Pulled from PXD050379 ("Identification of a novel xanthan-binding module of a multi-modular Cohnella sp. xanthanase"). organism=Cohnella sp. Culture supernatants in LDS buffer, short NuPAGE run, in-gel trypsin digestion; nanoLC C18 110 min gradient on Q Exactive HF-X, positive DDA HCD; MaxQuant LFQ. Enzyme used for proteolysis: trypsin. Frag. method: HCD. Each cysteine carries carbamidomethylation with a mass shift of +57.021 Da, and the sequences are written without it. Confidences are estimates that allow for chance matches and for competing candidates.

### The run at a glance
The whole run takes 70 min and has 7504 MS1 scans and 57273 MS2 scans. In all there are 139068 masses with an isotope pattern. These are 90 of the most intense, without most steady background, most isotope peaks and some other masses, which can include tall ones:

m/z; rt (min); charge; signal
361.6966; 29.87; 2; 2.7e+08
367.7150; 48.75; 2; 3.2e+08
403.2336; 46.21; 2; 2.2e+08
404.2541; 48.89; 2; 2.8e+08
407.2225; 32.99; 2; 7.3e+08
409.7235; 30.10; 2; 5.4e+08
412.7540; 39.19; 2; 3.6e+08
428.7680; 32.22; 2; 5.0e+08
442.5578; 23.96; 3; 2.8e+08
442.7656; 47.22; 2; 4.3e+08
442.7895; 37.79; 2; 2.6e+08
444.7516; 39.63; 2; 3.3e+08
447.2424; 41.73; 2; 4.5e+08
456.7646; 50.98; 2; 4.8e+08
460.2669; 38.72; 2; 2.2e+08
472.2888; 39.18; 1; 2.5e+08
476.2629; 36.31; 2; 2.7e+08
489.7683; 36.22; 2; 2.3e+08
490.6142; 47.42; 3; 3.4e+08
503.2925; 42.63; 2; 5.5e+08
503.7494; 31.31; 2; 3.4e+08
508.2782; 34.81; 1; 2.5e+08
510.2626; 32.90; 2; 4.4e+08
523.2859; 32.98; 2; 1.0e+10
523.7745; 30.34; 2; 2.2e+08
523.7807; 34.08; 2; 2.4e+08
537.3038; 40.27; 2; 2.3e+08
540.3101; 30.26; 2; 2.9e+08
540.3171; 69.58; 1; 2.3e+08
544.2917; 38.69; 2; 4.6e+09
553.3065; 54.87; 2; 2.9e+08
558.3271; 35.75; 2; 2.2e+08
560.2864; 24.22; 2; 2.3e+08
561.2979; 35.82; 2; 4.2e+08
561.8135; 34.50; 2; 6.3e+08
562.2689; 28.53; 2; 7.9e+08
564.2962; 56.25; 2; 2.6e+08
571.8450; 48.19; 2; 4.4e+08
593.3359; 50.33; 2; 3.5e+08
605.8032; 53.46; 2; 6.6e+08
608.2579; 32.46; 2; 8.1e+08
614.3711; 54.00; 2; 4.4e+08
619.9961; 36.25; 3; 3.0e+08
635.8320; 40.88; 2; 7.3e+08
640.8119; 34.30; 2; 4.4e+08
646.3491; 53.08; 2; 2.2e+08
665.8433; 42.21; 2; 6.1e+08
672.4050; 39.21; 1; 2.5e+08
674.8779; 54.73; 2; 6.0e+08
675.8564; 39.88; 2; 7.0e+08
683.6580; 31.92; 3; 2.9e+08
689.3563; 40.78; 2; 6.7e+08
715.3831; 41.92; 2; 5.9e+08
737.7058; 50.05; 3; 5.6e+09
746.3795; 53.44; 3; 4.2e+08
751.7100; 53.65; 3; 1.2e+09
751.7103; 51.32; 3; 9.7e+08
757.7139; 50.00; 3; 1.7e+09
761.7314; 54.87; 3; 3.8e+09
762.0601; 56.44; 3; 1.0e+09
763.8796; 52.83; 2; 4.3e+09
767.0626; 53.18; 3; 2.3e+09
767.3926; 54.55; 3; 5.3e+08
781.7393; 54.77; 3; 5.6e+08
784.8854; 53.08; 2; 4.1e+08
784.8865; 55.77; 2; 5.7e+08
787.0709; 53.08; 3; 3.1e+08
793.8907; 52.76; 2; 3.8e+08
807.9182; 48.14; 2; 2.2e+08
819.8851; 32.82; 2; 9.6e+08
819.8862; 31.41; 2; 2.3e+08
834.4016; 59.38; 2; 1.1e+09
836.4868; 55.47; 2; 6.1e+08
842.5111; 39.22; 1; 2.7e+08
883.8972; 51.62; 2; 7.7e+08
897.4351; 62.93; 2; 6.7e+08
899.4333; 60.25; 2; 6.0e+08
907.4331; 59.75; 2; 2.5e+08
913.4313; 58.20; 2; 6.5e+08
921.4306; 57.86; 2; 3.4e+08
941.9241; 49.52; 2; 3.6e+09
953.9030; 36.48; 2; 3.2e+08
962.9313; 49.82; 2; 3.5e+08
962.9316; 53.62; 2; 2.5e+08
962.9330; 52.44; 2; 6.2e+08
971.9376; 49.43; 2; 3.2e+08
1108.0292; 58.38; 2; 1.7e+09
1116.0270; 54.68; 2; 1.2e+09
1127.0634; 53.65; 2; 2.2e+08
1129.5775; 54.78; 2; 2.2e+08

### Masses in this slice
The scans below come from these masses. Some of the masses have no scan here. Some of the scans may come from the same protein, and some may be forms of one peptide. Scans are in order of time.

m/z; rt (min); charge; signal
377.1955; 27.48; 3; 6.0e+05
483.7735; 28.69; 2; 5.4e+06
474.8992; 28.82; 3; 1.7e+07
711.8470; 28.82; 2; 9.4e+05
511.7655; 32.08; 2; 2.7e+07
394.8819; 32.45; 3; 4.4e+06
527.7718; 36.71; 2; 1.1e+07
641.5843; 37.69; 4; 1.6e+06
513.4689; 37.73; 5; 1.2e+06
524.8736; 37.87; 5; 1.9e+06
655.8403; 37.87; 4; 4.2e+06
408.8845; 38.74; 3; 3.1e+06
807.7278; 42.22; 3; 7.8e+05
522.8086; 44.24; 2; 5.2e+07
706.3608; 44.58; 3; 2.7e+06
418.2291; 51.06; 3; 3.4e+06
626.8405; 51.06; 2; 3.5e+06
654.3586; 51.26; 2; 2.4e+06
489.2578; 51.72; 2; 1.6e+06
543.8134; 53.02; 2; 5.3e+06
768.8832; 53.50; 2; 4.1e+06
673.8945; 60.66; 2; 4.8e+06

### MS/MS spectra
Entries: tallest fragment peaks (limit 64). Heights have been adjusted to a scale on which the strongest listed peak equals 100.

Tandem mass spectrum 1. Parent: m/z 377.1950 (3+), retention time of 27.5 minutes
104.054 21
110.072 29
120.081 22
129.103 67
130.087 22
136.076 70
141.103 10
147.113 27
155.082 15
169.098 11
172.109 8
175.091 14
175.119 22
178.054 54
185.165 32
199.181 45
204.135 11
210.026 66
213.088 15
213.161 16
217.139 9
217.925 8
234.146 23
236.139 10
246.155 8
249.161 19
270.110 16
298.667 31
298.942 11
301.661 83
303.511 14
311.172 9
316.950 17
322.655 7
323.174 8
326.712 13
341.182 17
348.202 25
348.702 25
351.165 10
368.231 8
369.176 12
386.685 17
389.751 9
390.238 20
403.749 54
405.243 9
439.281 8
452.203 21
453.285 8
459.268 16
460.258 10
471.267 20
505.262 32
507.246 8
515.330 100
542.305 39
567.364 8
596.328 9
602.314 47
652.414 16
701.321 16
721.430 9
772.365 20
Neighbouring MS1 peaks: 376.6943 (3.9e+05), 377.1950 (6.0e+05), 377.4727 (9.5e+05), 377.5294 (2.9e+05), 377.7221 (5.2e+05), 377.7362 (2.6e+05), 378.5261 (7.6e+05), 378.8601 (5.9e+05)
Possible peptides: unassigned

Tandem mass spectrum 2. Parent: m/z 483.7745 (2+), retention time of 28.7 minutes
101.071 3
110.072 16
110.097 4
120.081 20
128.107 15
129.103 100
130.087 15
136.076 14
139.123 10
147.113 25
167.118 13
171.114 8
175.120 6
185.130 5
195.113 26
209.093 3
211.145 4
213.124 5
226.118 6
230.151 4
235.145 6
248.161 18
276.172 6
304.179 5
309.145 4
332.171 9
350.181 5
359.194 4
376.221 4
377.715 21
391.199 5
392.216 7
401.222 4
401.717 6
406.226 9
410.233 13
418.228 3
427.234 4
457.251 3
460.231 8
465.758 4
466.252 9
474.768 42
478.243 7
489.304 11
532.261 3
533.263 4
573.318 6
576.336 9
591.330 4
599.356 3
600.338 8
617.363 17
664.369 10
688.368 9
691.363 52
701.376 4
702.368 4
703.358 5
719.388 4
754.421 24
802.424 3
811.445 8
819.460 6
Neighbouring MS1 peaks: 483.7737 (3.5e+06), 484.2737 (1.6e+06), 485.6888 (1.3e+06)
Possible peptides: {"(ac)-LGHQLQTK": "85%", "other": "15%"}
From: Large ribosomal subunit protein uL13 (rplM, A0ABT6T9B7, Cohnella hashimotonis)
Annotated peaks: y1+ +K at 147.113, y2+ +T at 248.161, y3+ +Q at 376.221, y4+ +L at 489.304, y5+ +Q at 617.363, y6+ +H at 754.421, y6++ at 377.715, y7+ +G at 811.445, y7++ at 406.226, b2+ +(ac)-LG at 213.124, b3+ +H at 350.181, b4+ +Q at 478.243, b5+ +L at 591.330, b6+ +Q at 719.388, y1-H2O+ at 129.103, y1-NH3+ at 130.087, y2-H2O+ at 230.151, y3-NH3+ at 359.194, y5-H2O+ at 599.356, y5-NH3+ at 600.338, b2-H2O+ at 195.113, b3-H2O+ at 332.171, b4-H2O+ at 460.231, b5-H2O+ at 573.318, b6-H2O+ at 701.376, b7-H2O+ at 802.424, b7-H2O++ at 401.717, a1+ at 128.107, a2+ at 185.130, parent-H2O++ at 474.768, Q immonium at 101.071, H immonium at 110.072

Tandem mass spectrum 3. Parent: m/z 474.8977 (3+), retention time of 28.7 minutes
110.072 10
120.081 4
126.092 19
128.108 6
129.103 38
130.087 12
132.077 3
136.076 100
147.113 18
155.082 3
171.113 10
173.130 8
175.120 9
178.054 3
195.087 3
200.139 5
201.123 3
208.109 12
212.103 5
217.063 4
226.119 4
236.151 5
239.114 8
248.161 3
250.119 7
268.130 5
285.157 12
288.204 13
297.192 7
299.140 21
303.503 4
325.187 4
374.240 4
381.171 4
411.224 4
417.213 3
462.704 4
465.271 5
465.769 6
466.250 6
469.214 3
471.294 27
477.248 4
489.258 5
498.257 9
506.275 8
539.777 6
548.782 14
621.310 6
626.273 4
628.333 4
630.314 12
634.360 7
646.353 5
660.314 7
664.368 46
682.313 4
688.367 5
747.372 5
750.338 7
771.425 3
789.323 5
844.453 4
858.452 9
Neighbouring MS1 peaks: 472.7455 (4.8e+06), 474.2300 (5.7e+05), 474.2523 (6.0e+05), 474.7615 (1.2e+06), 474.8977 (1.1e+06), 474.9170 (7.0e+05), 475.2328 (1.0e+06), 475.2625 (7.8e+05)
Possible peptides: {"YYTHSHYPGGLK": "99%"}
From: Large ribosomal subunit protein uL13 (rplM, A0ABT6T9B7, Cohnella hashimotonis)
Annotated peaks: y1+ +K at 147.113, y4+ +GGL at 374.240, y5+ +P at 471.294, y5++ at 236.151, y6+ +Y at 634.360, y7+ +H at 771.425, y8+ +S at 858.452, y9++ +H at 498.257, y10++ +T at 548.782, y11++ +Y at 630.314, y1-H2O+ at 129.103, y1-NH3+ at 130.087, y9-H2O++ at 489.258, y10-H2O++ at 539.777, y11-H2O++ at 621.310, a2+ at 299.140, internal PG at 155.082, internal GL at 171.113, internal PGG at 212.103, internal TH at 239.114, internal PGGL at 325.187, H immonium at 110.072, Y immonium at 136.076

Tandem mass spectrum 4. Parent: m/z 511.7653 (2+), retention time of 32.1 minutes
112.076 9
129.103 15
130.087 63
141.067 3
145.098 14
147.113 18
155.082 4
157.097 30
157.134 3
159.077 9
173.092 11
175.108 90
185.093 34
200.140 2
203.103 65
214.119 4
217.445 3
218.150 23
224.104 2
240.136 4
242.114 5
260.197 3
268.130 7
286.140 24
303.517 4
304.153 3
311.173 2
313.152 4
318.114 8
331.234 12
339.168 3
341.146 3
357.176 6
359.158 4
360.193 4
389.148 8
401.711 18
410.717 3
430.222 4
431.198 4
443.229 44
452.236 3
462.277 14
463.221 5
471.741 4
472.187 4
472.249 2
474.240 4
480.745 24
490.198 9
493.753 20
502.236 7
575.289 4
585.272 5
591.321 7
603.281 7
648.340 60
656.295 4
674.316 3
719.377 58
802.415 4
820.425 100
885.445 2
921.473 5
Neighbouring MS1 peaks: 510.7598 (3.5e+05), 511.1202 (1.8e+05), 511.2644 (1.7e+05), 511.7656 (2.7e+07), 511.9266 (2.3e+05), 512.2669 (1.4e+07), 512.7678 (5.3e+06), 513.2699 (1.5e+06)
Possible peptides: unknown

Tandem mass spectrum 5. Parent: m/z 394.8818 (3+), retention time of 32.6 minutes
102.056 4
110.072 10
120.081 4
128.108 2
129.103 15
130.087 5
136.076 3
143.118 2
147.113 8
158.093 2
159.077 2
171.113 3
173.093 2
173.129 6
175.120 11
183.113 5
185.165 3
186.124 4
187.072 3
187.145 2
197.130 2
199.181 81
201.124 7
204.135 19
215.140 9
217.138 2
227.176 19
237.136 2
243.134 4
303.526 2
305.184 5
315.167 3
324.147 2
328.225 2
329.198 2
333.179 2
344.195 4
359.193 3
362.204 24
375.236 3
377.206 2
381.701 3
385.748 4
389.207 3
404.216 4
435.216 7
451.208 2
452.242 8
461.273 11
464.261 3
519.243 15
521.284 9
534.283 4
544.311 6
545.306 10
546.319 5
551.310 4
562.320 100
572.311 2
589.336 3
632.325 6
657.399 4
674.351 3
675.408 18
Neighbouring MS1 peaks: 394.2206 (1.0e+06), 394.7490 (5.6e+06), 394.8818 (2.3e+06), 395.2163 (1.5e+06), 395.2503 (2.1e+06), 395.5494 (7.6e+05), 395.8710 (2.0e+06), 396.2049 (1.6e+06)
Possible peptides: {"KWHVIDAEGK": "99%"}
From: Large ribosomal subunit protein uL13 (rplM, A0ABT6T9B7, Cohnella hashimotonis)
Annotated peaks: y1+ +K at 147.113, y2+ +G at 204.135, y3+ +E at 333.179, y4+ +A at 404.216, y5+ +D at 519.243, y6+ +I at 632.325, b2++ +KW at 158.093, b3+ +H at 452.242, b4+ +V at 551.310, y1-H2O+ at 129.103, y1-NH3+ at 130.087, y2-H2O+ at 186.124, y3-H2O+ at 315.167, b3-NH3+ at 435.216, b4-NH3+ at 534.283, b6-NH3++ at 381.701, parent-NH3+++ at 389.207, E immonium at 102.056, H immonium at 110.072

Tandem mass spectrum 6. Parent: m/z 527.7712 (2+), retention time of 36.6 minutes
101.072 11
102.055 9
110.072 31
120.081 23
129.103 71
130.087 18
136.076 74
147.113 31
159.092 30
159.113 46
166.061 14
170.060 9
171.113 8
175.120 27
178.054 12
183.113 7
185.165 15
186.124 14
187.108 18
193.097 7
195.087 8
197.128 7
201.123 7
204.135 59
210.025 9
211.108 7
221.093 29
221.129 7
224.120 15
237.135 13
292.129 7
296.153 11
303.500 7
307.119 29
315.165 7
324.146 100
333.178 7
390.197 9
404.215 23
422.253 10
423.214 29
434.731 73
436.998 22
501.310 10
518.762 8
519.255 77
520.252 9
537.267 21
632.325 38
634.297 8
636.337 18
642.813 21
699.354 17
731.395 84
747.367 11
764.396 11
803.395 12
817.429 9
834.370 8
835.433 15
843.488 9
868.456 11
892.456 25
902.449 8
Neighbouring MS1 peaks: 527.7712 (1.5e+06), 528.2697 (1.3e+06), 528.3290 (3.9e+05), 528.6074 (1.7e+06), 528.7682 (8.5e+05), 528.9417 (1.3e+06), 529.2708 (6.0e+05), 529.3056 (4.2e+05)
Against scan 5, this peptide measures about 128.10 Da lighter. Shared peaks include scan 5's y1+, y2+, y3+, y4+ and y6+. Shifted by that mass: that scan's b3+ to 324.146 (b2+ here), b4+ to 423.214 (b3+ here).
Possible peptides: {"WHVIDAEGK": "99%"}
From: Large ribosomal subunit protein uL13 (rplM, A0ABT6T9B7, Cohnella hashimotonis)
Annotated peaks: y1+ +K at 147.113, y2+ +G at 204.135, y3+ +E at 333.178, y4+ +A at 404.215, y6+ +ID at 632.325, y7+ +V at 731.395, y8+ +H at 868.456, y8++ at 434.731, b2+ +WH at 324.146, b3+ +V at 423.214, y1-H2O+ at 129.103, y1-NH3+ at 130.087, y2-H2O+ at 186.124, y2-NH3+ at 187.108, y3-H2O+ at 315.165, a2+ at 296.153, parent-H2O++ at 518.762, parent-NH3++ at 519.255, internal HV at 237.135, E immonium at 102.055, H immonium at 110.072, W immonium at 159.092

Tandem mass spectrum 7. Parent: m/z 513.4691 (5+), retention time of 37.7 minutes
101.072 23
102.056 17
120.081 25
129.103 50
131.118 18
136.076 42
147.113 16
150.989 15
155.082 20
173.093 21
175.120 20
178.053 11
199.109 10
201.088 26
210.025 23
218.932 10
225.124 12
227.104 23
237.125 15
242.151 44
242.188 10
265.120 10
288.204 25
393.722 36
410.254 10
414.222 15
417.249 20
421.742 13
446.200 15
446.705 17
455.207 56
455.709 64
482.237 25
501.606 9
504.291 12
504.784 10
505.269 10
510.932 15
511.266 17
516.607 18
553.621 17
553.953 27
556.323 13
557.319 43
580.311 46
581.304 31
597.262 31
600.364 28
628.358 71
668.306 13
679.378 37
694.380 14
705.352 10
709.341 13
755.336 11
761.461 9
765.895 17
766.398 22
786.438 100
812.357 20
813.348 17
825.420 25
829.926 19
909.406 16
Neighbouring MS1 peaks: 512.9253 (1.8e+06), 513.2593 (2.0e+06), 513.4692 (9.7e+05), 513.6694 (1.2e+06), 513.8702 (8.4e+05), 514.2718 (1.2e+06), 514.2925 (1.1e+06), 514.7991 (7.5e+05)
Possible peptides: {"LKVYAGAEHPHQAQQPEVYELR": "90%"}
From: Large ribosomal subunit protein uL13 (rplM, A0ABT6T9B7, Cohnella hashimotonis)
Annotated peaks: y1+ +R at 175.120, y2+ +L at 288.204, y3+ +E at 417.249, y4+ +Y at 580.311, y5+ +V at 679.378, y9++ at 581.304, b2+ +LK at 242.188, b14++ at 765.895, b14+++ at 510.932, b15++ +Q at 829.926, b15+++ at 553.621, Q immonium at 101.072, E immonium at 102.056, Y immonium at 136.076, b14+++ M+1 at 511.266, b15+++ M+1 at 553.953, b14++ M+1 at 766.398

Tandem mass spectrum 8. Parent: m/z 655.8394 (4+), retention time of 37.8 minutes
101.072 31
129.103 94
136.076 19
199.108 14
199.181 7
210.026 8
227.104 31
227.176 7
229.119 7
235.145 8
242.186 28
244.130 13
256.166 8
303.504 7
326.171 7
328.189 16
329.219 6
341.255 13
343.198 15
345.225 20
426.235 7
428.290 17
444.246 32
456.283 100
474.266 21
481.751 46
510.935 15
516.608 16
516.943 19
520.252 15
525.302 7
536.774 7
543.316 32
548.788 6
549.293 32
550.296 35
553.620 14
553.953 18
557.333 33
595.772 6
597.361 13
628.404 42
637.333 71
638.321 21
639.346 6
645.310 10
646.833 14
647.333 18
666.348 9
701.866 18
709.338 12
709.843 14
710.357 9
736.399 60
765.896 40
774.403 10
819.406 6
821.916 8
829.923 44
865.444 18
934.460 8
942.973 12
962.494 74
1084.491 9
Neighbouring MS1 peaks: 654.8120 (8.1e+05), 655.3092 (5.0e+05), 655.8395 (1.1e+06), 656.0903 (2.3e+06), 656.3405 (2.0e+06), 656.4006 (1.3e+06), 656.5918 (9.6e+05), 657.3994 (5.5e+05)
Compared with scan 7, the neutral mass is about 57.02 Da heavier. Recurring here: scan 7's b2+, b14++, b14+++, b15++ and b15+++. Moved by the same mass: scan 7's y2+ to 345.225 (y3+ here), y3+ to 474.266 (y4+ here), y4+ to 637.333 (y5+ here), y5+ to 736.399 (y6+ here).
Possible peptides: {"LKVYAGAEHPHQAQQPEVYELRG": "99%"}
From: Large ribosomal subunit protein uL13 (rplM, A0ABT6T9B7, Cohnella hashimotonis)
Annotated peaks: y3+ +LRG at 345.225, y4+ +E at 474.266, y5+ +Y at 637.333, y6+ +V at 736.399, y7+ +E at 865.444, y8+ +P at 962.494, y8++ at 481.751, b2+ +LK at 242.186, b3+ +V at 341.255, b12++ at 666.348, b13++ +A at 701.866, b14++ +Q at 765.896, b14+++ at 510.935, b15++ +Q at 829.923, b15+++ at 553.620, b17++ +PE at 942.973, y9-H2O++ at 536.774, b17-NH3++ at 934.460, internal PEV at 326.171, Q immonium at 101.072, Y immonium at 136.076, b15+++ M+1 at 553.953

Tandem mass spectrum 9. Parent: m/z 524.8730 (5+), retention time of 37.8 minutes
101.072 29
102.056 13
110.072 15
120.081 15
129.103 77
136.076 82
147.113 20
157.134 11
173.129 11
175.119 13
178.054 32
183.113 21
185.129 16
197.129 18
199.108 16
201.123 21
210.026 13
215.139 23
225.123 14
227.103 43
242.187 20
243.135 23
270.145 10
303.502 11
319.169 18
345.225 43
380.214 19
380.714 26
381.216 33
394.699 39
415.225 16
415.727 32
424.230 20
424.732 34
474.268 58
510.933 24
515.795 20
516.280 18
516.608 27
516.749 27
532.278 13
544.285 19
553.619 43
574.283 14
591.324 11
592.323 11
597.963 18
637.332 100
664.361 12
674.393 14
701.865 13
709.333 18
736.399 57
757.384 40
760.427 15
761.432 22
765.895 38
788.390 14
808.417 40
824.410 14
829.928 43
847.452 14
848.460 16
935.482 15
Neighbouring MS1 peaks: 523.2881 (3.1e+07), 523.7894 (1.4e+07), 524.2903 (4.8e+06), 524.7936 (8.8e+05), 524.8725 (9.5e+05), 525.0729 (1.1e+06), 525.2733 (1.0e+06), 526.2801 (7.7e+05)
The same neutral mass as scan 8, at another charge and at about the same time. Shared peaks include scan 8's b14++, b14+++, b15++, b15+++, y3+, y4+, y5+ and y6+.
Possible peptides: {"LKVYAGAEHPHQAQQPEVYELRG": "90%"}
From: Large ribosomal subunit protein uL13 (rplM, A0ABT6T9B7, Cohnella hashimotonis)
Annotated peaks: y3+ +LRG at 345.225, y4+ +E at 474.268, y5+ +Y at 637.332, y5++ at 319.169, y6+ +V at 736.399, b2+ +LK at 242.187, b13++ at 701.865, b14++ +Q at 765.895, b14+++ at 510.933, b15++ +Q at 829.928, b15+++ at 553.619, b14-NH3++ at 757.384, Q immonium at 101.072, E immonium at 102.056, H immonium at 110.072, Y immonium at 136.076

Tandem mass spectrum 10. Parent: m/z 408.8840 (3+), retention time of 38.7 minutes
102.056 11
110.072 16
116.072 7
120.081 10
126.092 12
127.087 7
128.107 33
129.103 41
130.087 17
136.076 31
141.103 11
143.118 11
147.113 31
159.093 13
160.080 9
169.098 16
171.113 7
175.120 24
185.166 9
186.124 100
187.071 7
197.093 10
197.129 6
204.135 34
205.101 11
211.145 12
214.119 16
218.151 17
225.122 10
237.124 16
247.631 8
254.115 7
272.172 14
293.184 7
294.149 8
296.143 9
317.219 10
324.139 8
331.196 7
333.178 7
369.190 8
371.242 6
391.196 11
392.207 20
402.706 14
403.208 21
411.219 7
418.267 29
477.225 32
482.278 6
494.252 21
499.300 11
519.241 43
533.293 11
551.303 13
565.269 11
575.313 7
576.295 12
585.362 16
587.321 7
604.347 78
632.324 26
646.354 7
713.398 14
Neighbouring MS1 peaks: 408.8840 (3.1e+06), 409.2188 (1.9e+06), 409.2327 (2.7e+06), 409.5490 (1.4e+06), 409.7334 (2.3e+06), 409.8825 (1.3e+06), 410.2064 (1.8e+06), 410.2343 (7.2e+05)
Against scan 5, the neutral mass is about 42.01 Da heavier. Recurring here: scan 5's y1+, y2+, y3+, y5+ and y6+. Shifted by that mass: that scan's b3+ to 494.252.
Possible peptides: {"(ac)-KWHVIDAEGK": "90%"}
From: Large ribosomal subunit protein uL13 (rplM, A0ABT6T9B7, Cohnella hashimotonis)
Annotated peaks: y1+ +K at 147.113, y2+ +G at 204.135, y3+ +E at 333.178, y5+ +DA at 519.241, y6+ +I at 632.324, b1+ +(ac)-K at 171.113, b3+ +WH at 494.252, b3++ at 247.631, b6++ +VID at 411.219, y1-H2O+ at 129.103, y1-NH3+ at 130.087, y2-H2O+ at 186.124, b3-NH3+ at 477.225, b4-H2O+ at 575.313, b4-NH3+ at 576.295, b6-NH3++ at 402.706, a1+ at 143.118, parent-NH3+++ at 403.208, E immonium at 102.056, H immonium at 110.072, W immonium at 159.093

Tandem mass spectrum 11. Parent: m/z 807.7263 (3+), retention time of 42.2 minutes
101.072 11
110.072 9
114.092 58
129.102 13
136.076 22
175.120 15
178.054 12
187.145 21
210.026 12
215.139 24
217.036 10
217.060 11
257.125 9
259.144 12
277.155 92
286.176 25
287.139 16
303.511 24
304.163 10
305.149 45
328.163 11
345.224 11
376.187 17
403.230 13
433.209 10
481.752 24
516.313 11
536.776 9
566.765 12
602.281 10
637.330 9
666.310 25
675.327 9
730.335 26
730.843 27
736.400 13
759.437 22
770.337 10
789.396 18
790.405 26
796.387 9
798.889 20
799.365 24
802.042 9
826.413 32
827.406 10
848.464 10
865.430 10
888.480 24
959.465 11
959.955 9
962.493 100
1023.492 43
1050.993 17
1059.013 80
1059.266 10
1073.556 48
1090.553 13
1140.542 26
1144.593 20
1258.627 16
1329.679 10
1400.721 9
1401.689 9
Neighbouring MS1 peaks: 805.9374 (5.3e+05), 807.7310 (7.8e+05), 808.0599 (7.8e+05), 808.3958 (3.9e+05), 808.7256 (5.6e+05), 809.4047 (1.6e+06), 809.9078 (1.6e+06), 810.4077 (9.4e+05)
Against scan 8, this peptide measures about 199.17 Da lighter. The peaks in common include scan 8's y3+, y5+, y6+, y8+ and y8++. Shifted by that mass, divided by the ion's charge: scan 8's b12++ to 566.765 (b10++ here), b13++ to 602.281 (b11++ here), b14++ to 666.310 (b12++ here), b15++ to 730.335 (b13++ here).
Possible peptides: {"(ac)-VYAGAEHPHQAQQPEVYELRG": "85%", "other": "15%"}
From: Large ribosomal subunit protein uL13 (rplM, A0ABT6T9B7, Cohnella hashimotonis)
Annotated peaks: y3+ +LRG at 345.224, y5+ +YE at 637.330, y6+ +V at 736.400, y8+ +PE at 962.493, y8++ at 481.752, y9+ +Q at 1090.553, y14++ at 826.413, y16++ +EH at 959.465, y18++ +GA at 1023.492, y19++ +A at 1059.013, y20++ +Y at 1140.542, b2+ +(ac)-VY at 305.149, b3+ +A at 376.187, b4+ +G at 433.209, b10++ at 566.765, b11++ +A at 602.281, b12++ +Q at 666.310, b13++ +Q at 730.335, y9-H2O++ at 536.776, b2-H2O+ at 287.139, a1+ at 114.092, a2+ at 277.155, parent-NH3+++ at 802.042, internal QQ at 257.125, internal QAQ at 328.163, Q immonium at 101.072, H immonium at 110.072, Y immonium at 136.076, b13++ M+1 at 730.843

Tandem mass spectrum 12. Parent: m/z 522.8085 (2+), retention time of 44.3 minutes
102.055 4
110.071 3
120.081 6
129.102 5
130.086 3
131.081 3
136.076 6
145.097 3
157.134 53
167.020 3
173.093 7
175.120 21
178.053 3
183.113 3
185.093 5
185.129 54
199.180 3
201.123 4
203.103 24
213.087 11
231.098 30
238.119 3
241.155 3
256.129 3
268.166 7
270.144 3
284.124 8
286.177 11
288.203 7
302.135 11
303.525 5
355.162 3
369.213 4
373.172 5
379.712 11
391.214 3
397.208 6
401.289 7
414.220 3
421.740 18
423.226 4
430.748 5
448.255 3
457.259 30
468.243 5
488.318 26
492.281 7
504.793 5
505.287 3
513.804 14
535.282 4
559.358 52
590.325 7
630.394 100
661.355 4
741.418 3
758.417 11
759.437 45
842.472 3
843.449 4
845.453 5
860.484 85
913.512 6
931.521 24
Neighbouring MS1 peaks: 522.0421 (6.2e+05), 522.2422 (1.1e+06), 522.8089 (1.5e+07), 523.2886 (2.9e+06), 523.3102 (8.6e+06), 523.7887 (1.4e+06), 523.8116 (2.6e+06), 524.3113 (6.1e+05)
Possible peptides: {"LATEAASLIR": "99%"}
From: Large ribosomal subunit protein uL13 (rplM, A0ABT6T9B7, Cohnella hashimotonis)
Annotated peaks: y1+ +R at 175.120, y2+ +I at 288.203, y3+ +L at 401.289, y4+ +S at 488.318, y5+ +A at 559.358, y6+ +A at 630.394, y7+ +E at 759.437, y8+ +T at 860.484, y8++ at 430.748, y9+ +A at 931.521, b2+ +LA at 185.129, b3+ +T at 286.177, y8-H2O+ at 842.472, y8-H2O++ at 421.740, y9-H2O+ at 913.512, y9-H2O++ at 457.259, b3-H2O+ at 268.166, b4-H2O+ at 397.208, b5-H2O+ at 468.243, a2+ at 157.134, parent-H2O++ at 513.804, internal AT-CO at 145.097, internal AT at 173.093, internal SL-H2O at 183.113, internal SL at 201.123, internal TE-CO at 203.103, internal TE-H2O at 213.087, internal TE at 231.098, internal ATE-H2O at 284.124, internal ATE at 302.135, internal ATEA at 373.172, E immonium at 102.055

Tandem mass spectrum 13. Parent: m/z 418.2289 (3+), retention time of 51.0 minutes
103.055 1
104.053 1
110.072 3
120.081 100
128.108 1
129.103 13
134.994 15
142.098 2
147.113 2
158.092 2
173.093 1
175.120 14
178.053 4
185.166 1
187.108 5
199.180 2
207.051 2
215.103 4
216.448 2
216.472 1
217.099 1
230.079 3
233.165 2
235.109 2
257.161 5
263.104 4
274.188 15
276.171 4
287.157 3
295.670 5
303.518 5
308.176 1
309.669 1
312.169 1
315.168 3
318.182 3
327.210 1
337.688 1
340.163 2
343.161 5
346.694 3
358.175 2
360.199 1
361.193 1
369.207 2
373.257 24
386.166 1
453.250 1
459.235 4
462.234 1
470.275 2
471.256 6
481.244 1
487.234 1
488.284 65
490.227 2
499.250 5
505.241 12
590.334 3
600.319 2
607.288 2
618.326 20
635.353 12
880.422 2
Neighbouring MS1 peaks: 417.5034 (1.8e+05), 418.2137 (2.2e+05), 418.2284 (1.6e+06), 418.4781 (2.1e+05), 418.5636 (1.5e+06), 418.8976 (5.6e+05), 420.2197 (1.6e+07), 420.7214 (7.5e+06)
Possible peptides: {"FKGGDLFDVVR": "98%"}
From: Pitrilysin family protein (KB449_14310, A0ABT6TH27, Cohnella hashimotonis)
Annotated peaks: y1+ +R at 175.120, y2+ +V at 274.188, y3+ +V at 373.257, y4+ +D at 488.284, y5+ +F at 635.353, y5++ at 318.182, y10+++ at 369.207, b2+ +FK at 276.171, b5+ +GGD at 505.241, b6+ +L at 618.326, b6++ at 309.669, b8+ +FD at 880.422, y1-NH3+ at 158.092, y2-NH3+ at 257.161, y4-H2O+ at 470.275, y4-NH3+ at 471.256, b5-H2O+ at 487.234, b6-H2O+ at 600.319, b9-H2O++ at 481.244, a6+ at 590.334, internal DV-CO at 187.108, internal DV at 215.103, internal GGD at 230.079, internal FD-CO at 235.109, internal FD at 263.104, internal GGDL at 343.161, internal KGGD at 358.175, F immonium at 120.081

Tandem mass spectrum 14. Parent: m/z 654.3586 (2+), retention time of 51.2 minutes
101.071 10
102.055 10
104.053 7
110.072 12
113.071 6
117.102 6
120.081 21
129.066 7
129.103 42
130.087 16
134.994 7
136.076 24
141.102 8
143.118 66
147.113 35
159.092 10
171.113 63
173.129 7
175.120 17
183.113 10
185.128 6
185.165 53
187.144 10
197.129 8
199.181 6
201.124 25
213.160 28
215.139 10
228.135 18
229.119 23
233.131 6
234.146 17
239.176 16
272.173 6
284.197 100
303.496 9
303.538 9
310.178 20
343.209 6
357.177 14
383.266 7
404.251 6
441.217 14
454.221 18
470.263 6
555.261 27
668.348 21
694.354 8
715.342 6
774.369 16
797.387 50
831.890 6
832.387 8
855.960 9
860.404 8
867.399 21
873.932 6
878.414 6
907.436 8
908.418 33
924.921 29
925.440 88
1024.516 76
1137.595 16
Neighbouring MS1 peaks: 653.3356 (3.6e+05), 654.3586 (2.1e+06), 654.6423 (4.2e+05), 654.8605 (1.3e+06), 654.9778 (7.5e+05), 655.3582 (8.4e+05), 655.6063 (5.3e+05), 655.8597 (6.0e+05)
Possible peptides: {"GIIVQEINMYK": "99%"}
From: Pitrilysin family protein (KB449_14310, A0ABT6TH27, Cohnella hashimotonis)
Annotated peaks: y1+ +K at 147.113, y2+ +Y at 310.178, y3+ +M at 441.217, y4+ +N at 555.261, y5+ +I at 668.348, y6+ +E at 797.387, y7+ +Q at 925.440, y8+ +V at 1024.516, y9+ +I at 1137.595, b2+ +GI at 171.113, b3+ +I at 284.197, b4+ +V at 383.266, y1-H2O+ at 129.103, y1-NH3+ at 130.087, y7-H2O+ at 907.436, y7-NH3+ at 908.418, y7-H2O++ at 454.221, a2+ at 143.118, internal IV-CO at 185.165, internal IV at 213.160, internal VQ at 228.135, internal VQE at 357.177, internal IVQE at 470.263, Q immonium at 101.071, E immonium at 102.055, M immonium at 104.053, Y immonium at 136.076

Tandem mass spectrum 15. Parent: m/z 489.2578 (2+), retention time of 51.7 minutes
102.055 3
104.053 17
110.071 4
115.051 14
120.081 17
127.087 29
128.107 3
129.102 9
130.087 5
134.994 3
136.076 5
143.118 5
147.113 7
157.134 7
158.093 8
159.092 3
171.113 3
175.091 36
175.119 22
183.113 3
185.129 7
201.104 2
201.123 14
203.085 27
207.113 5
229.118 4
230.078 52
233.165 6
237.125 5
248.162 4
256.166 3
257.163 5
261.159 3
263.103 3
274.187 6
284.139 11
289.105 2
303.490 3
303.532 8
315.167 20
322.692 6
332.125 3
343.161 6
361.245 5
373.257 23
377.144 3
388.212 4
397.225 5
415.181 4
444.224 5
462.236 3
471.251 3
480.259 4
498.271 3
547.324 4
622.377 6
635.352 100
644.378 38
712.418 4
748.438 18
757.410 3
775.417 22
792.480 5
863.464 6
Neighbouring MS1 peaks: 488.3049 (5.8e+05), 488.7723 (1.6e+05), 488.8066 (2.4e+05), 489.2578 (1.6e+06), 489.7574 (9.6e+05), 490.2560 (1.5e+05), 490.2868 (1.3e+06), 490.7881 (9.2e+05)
Against scan 13, the neutral mass is about 275.16 Da lighter. Recurring here: that scan's y1+, y2+, y3+ and y5+. Moved by the same mass: scan 13's b5+ to 230.078 (b3+ here), b6+ to 343.161 (b4+ here).
Possible peptides: {"GGDLFDVVR": "99%"}
From: Pitrilysin family protein (KB449_14310, A0ABT6TH27, Cohnella hashimotonis)
Annotated peaks: y1+ +R at 175.119, y2+ +V at 274.187, y3+ +V at 373.257, y5+ +FD at 635.352, y6+ +L at 748.438, y7+ +D at 863.464, b2+ +GG at 115.051, b3+ +D at 230.078, b4+ +L at 343.161, y1-NH3+ at 158.093, y2-NH3+ at 257.163, a4+ at 315.167, internal DL-CO at 201.123, internal DL at 229.118, internal LF-CO at 233.165, internal LF at 261.159, internal FD at 263.103, F immonium at 120.081

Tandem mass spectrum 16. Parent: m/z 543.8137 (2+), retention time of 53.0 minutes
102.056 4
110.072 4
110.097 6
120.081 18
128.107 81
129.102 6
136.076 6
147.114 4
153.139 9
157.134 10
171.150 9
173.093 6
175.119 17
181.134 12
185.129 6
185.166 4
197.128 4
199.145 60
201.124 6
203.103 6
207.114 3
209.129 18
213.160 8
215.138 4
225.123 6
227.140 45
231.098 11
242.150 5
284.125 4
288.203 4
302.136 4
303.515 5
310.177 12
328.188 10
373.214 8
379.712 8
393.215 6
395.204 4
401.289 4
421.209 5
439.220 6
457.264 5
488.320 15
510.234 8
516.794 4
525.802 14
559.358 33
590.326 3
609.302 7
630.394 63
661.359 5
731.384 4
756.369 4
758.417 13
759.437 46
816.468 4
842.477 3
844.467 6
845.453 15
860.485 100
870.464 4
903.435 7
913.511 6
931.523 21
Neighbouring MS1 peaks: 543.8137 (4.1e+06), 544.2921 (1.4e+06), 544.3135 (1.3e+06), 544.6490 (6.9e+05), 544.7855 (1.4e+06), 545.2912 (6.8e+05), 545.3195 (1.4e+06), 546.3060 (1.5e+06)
Relative to scan 12, the neutral mass is about 42.01 Da heavier. Recurring here: that scan's y2+, y3+, y4+, y5+, y6+, y7+, y8+ and y9+. Moved by the same mass: that scan's b2+ to 227.140, b3+ to 328.188.
Possible peptides: {"(ac)-LATEAASLIR": "75%", "other": "25%"}
From: Large ribosomal subunit protein uL13 (rplM, A0ABT6T9B7, Cohnella hashimotonis), if the peptide is right
Annotated peaks: y1+ +R at 175.119, y2+ +I at 288.203, y3+ +L at 401.289, y4+ +S at 488.320, y5+ +A at 559.358, y6+ +A at 630.394, y7+ +E at 759.437, y8+ +T at 860.485, y9+ +A at 931.523, b2+ +(ac)-LA at 227.140, b3+ +T at 328.188, y8-H2O+ at 842.477, y9-H2O+ at 913.511, y9-H2O++ at 457.264, b2-H2O+ at 209.129, b3-H2O+ at 310.177, b4-H2O+ at 439.220, a1+ at 128.107, a2+ at 199.145, internal AT at 173.093, internal SL at 201.124, internal TE-CO at 203.103, internal TE at 231.098, internal ATE-H2O at 284.125, internal ATE at 302.136, E immonium at 102.056

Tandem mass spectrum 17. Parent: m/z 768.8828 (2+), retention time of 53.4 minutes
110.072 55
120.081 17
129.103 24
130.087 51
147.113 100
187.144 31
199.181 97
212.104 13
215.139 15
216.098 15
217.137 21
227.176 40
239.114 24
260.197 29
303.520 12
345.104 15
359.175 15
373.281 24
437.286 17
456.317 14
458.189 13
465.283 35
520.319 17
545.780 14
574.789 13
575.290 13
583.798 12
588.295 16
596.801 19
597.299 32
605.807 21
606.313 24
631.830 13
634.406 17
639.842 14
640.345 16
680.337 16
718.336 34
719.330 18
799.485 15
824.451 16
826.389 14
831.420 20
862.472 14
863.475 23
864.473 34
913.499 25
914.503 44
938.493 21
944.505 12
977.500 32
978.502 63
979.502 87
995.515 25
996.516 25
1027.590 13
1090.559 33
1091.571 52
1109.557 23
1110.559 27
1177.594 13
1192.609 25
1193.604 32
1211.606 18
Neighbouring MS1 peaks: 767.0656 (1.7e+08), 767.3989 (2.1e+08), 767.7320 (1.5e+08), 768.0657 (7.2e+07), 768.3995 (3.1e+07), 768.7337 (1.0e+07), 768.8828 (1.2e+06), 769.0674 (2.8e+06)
Possible peptides: {"MLNSPEAIAGEFTR picked at isotope +1": "40%", "other": "60%"}
From: Pitrilysin family protein (KB449_14310, A0ABT6TH27, Cohnella hashimotonis), if the peptide is right
Annotated peaks: y6+ at 680.337, y8+ +AI at 864.473, y10+ +PE at 1090.559, y10++ at 545.780, y11+ +S at 1177.594, b3+ +MLN at 359.175, a2+ at 217.137, F immonium at 120.081, y10+ M+1 at 1091.571

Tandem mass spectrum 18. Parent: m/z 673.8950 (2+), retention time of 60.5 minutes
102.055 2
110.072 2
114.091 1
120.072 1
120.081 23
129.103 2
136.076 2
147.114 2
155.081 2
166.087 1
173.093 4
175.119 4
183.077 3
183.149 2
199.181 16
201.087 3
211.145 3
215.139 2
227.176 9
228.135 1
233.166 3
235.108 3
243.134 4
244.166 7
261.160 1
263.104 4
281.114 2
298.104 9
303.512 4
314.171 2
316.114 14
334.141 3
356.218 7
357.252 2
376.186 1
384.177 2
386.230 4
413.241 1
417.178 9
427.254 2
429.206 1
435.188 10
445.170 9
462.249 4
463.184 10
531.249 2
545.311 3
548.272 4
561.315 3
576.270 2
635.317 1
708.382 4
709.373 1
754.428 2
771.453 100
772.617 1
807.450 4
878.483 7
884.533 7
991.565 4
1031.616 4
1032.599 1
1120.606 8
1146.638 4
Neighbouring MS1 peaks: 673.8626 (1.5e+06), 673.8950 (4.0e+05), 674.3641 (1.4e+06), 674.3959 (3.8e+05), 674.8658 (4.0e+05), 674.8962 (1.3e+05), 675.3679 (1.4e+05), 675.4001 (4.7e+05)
Possible peptides: {"IIELAVYGMLPK": "99%"}
From: Large ribosomal subunit protein uL13 (rplM, A0ABT6T9B7, Cohnella hashimotonis)
Annotated peaks: y1+ +K at 147.114, y2+ +P at 244.166, y3+ +L at 357.252, y5+ +GM at 545.311, y6+ +Y at 708.382, y7+ +V at 807.450, y8+ +A at 878.483, y9+ +L at 991.565, y10+ +E at 1120.606, b2+ +II at 227.176, b3+ +E at 356.218, y1-H2O+ at 129.103, a2+ at 199.181, internal ELA at 314.171, internal ELAV at 413.241, internal IELA at 427.254, E immonium at 102.055, Y immonium at 136.076

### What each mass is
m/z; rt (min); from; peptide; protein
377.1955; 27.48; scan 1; unknown; -
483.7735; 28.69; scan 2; (ac)-LGHQLQTK; rplM
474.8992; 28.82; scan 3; YYTHSHYPGGLK; rplM
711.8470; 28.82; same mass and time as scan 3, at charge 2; YYTHSHYPGGLK; rplM
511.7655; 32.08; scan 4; unknown; -
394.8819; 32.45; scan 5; KWHVIDAEGK; rplM
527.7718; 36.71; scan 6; WHVIDAEGK; rplM
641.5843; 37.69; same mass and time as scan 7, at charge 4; LKVYAGAEHPHQAQQPEVYELR; rplM
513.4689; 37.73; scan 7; LKVYAGAEHPHQAQQPEVYELR; rplM
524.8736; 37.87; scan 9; LKVYAGAEHPHQAQQPEVYELRG; rplM
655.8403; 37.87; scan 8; LKVYAGAEHPHQAQQPEVYELRG; rplM
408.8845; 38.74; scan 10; (ac)-KWHVIDAEGK; rplM
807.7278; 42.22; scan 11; (ac)-VYAGAEHPHQAQQPEVYELRG; rplM
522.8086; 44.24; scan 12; LATEAASLIR; rplM
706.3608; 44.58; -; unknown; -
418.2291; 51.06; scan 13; FKGGDLFDVVR; Pitrilysin family protein (A0ABT6TH27)
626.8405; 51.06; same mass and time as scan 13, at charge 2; FKGGDLFDVVR; Pitrilysin family protein (A0ABT6TH27)
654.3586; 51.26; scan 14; GIIVQEINMYK; Pitrilysin family protein (A0ABT6TH27)
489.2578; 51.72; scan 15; GGDLFDVVR; Pitrilysin family protein (A0ABT6TH27)
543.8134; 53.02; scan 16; (ac)-LATEAASLIR (uncertain); rplM, if the peptide is right
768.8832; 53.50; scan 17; MLNSPEAIAGEFTR picked at isotope +1 (only a guess); Pitrilysin family protein (A0ABT6TH27), if the peptide is right
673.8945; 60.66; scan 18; IIELAVYGMLPK; rplM

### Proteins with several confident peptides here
- Scans 2, 3, 5, 6, 7, 8, 9, 10, 11, 12 and 18: 9 peptides of Large ribosomal subunit protein uL13 (rplM, A0ABT6T9B7, Cohnella hashimotonis). These scans cover residues 15-24, 29-38, 75-86, 101-112 and 115-145 of its 145 residues. Scan 16 may belong here too.
- Scans 13, 14 and 15: 3 peptides of Pitrilysin family protein (KB449_14310, A0ABT6TH27, Cohnella hashimotonis). These scans cover residues 136-146 and 385-395 of its 428 residues. Scan 17 may belong here too.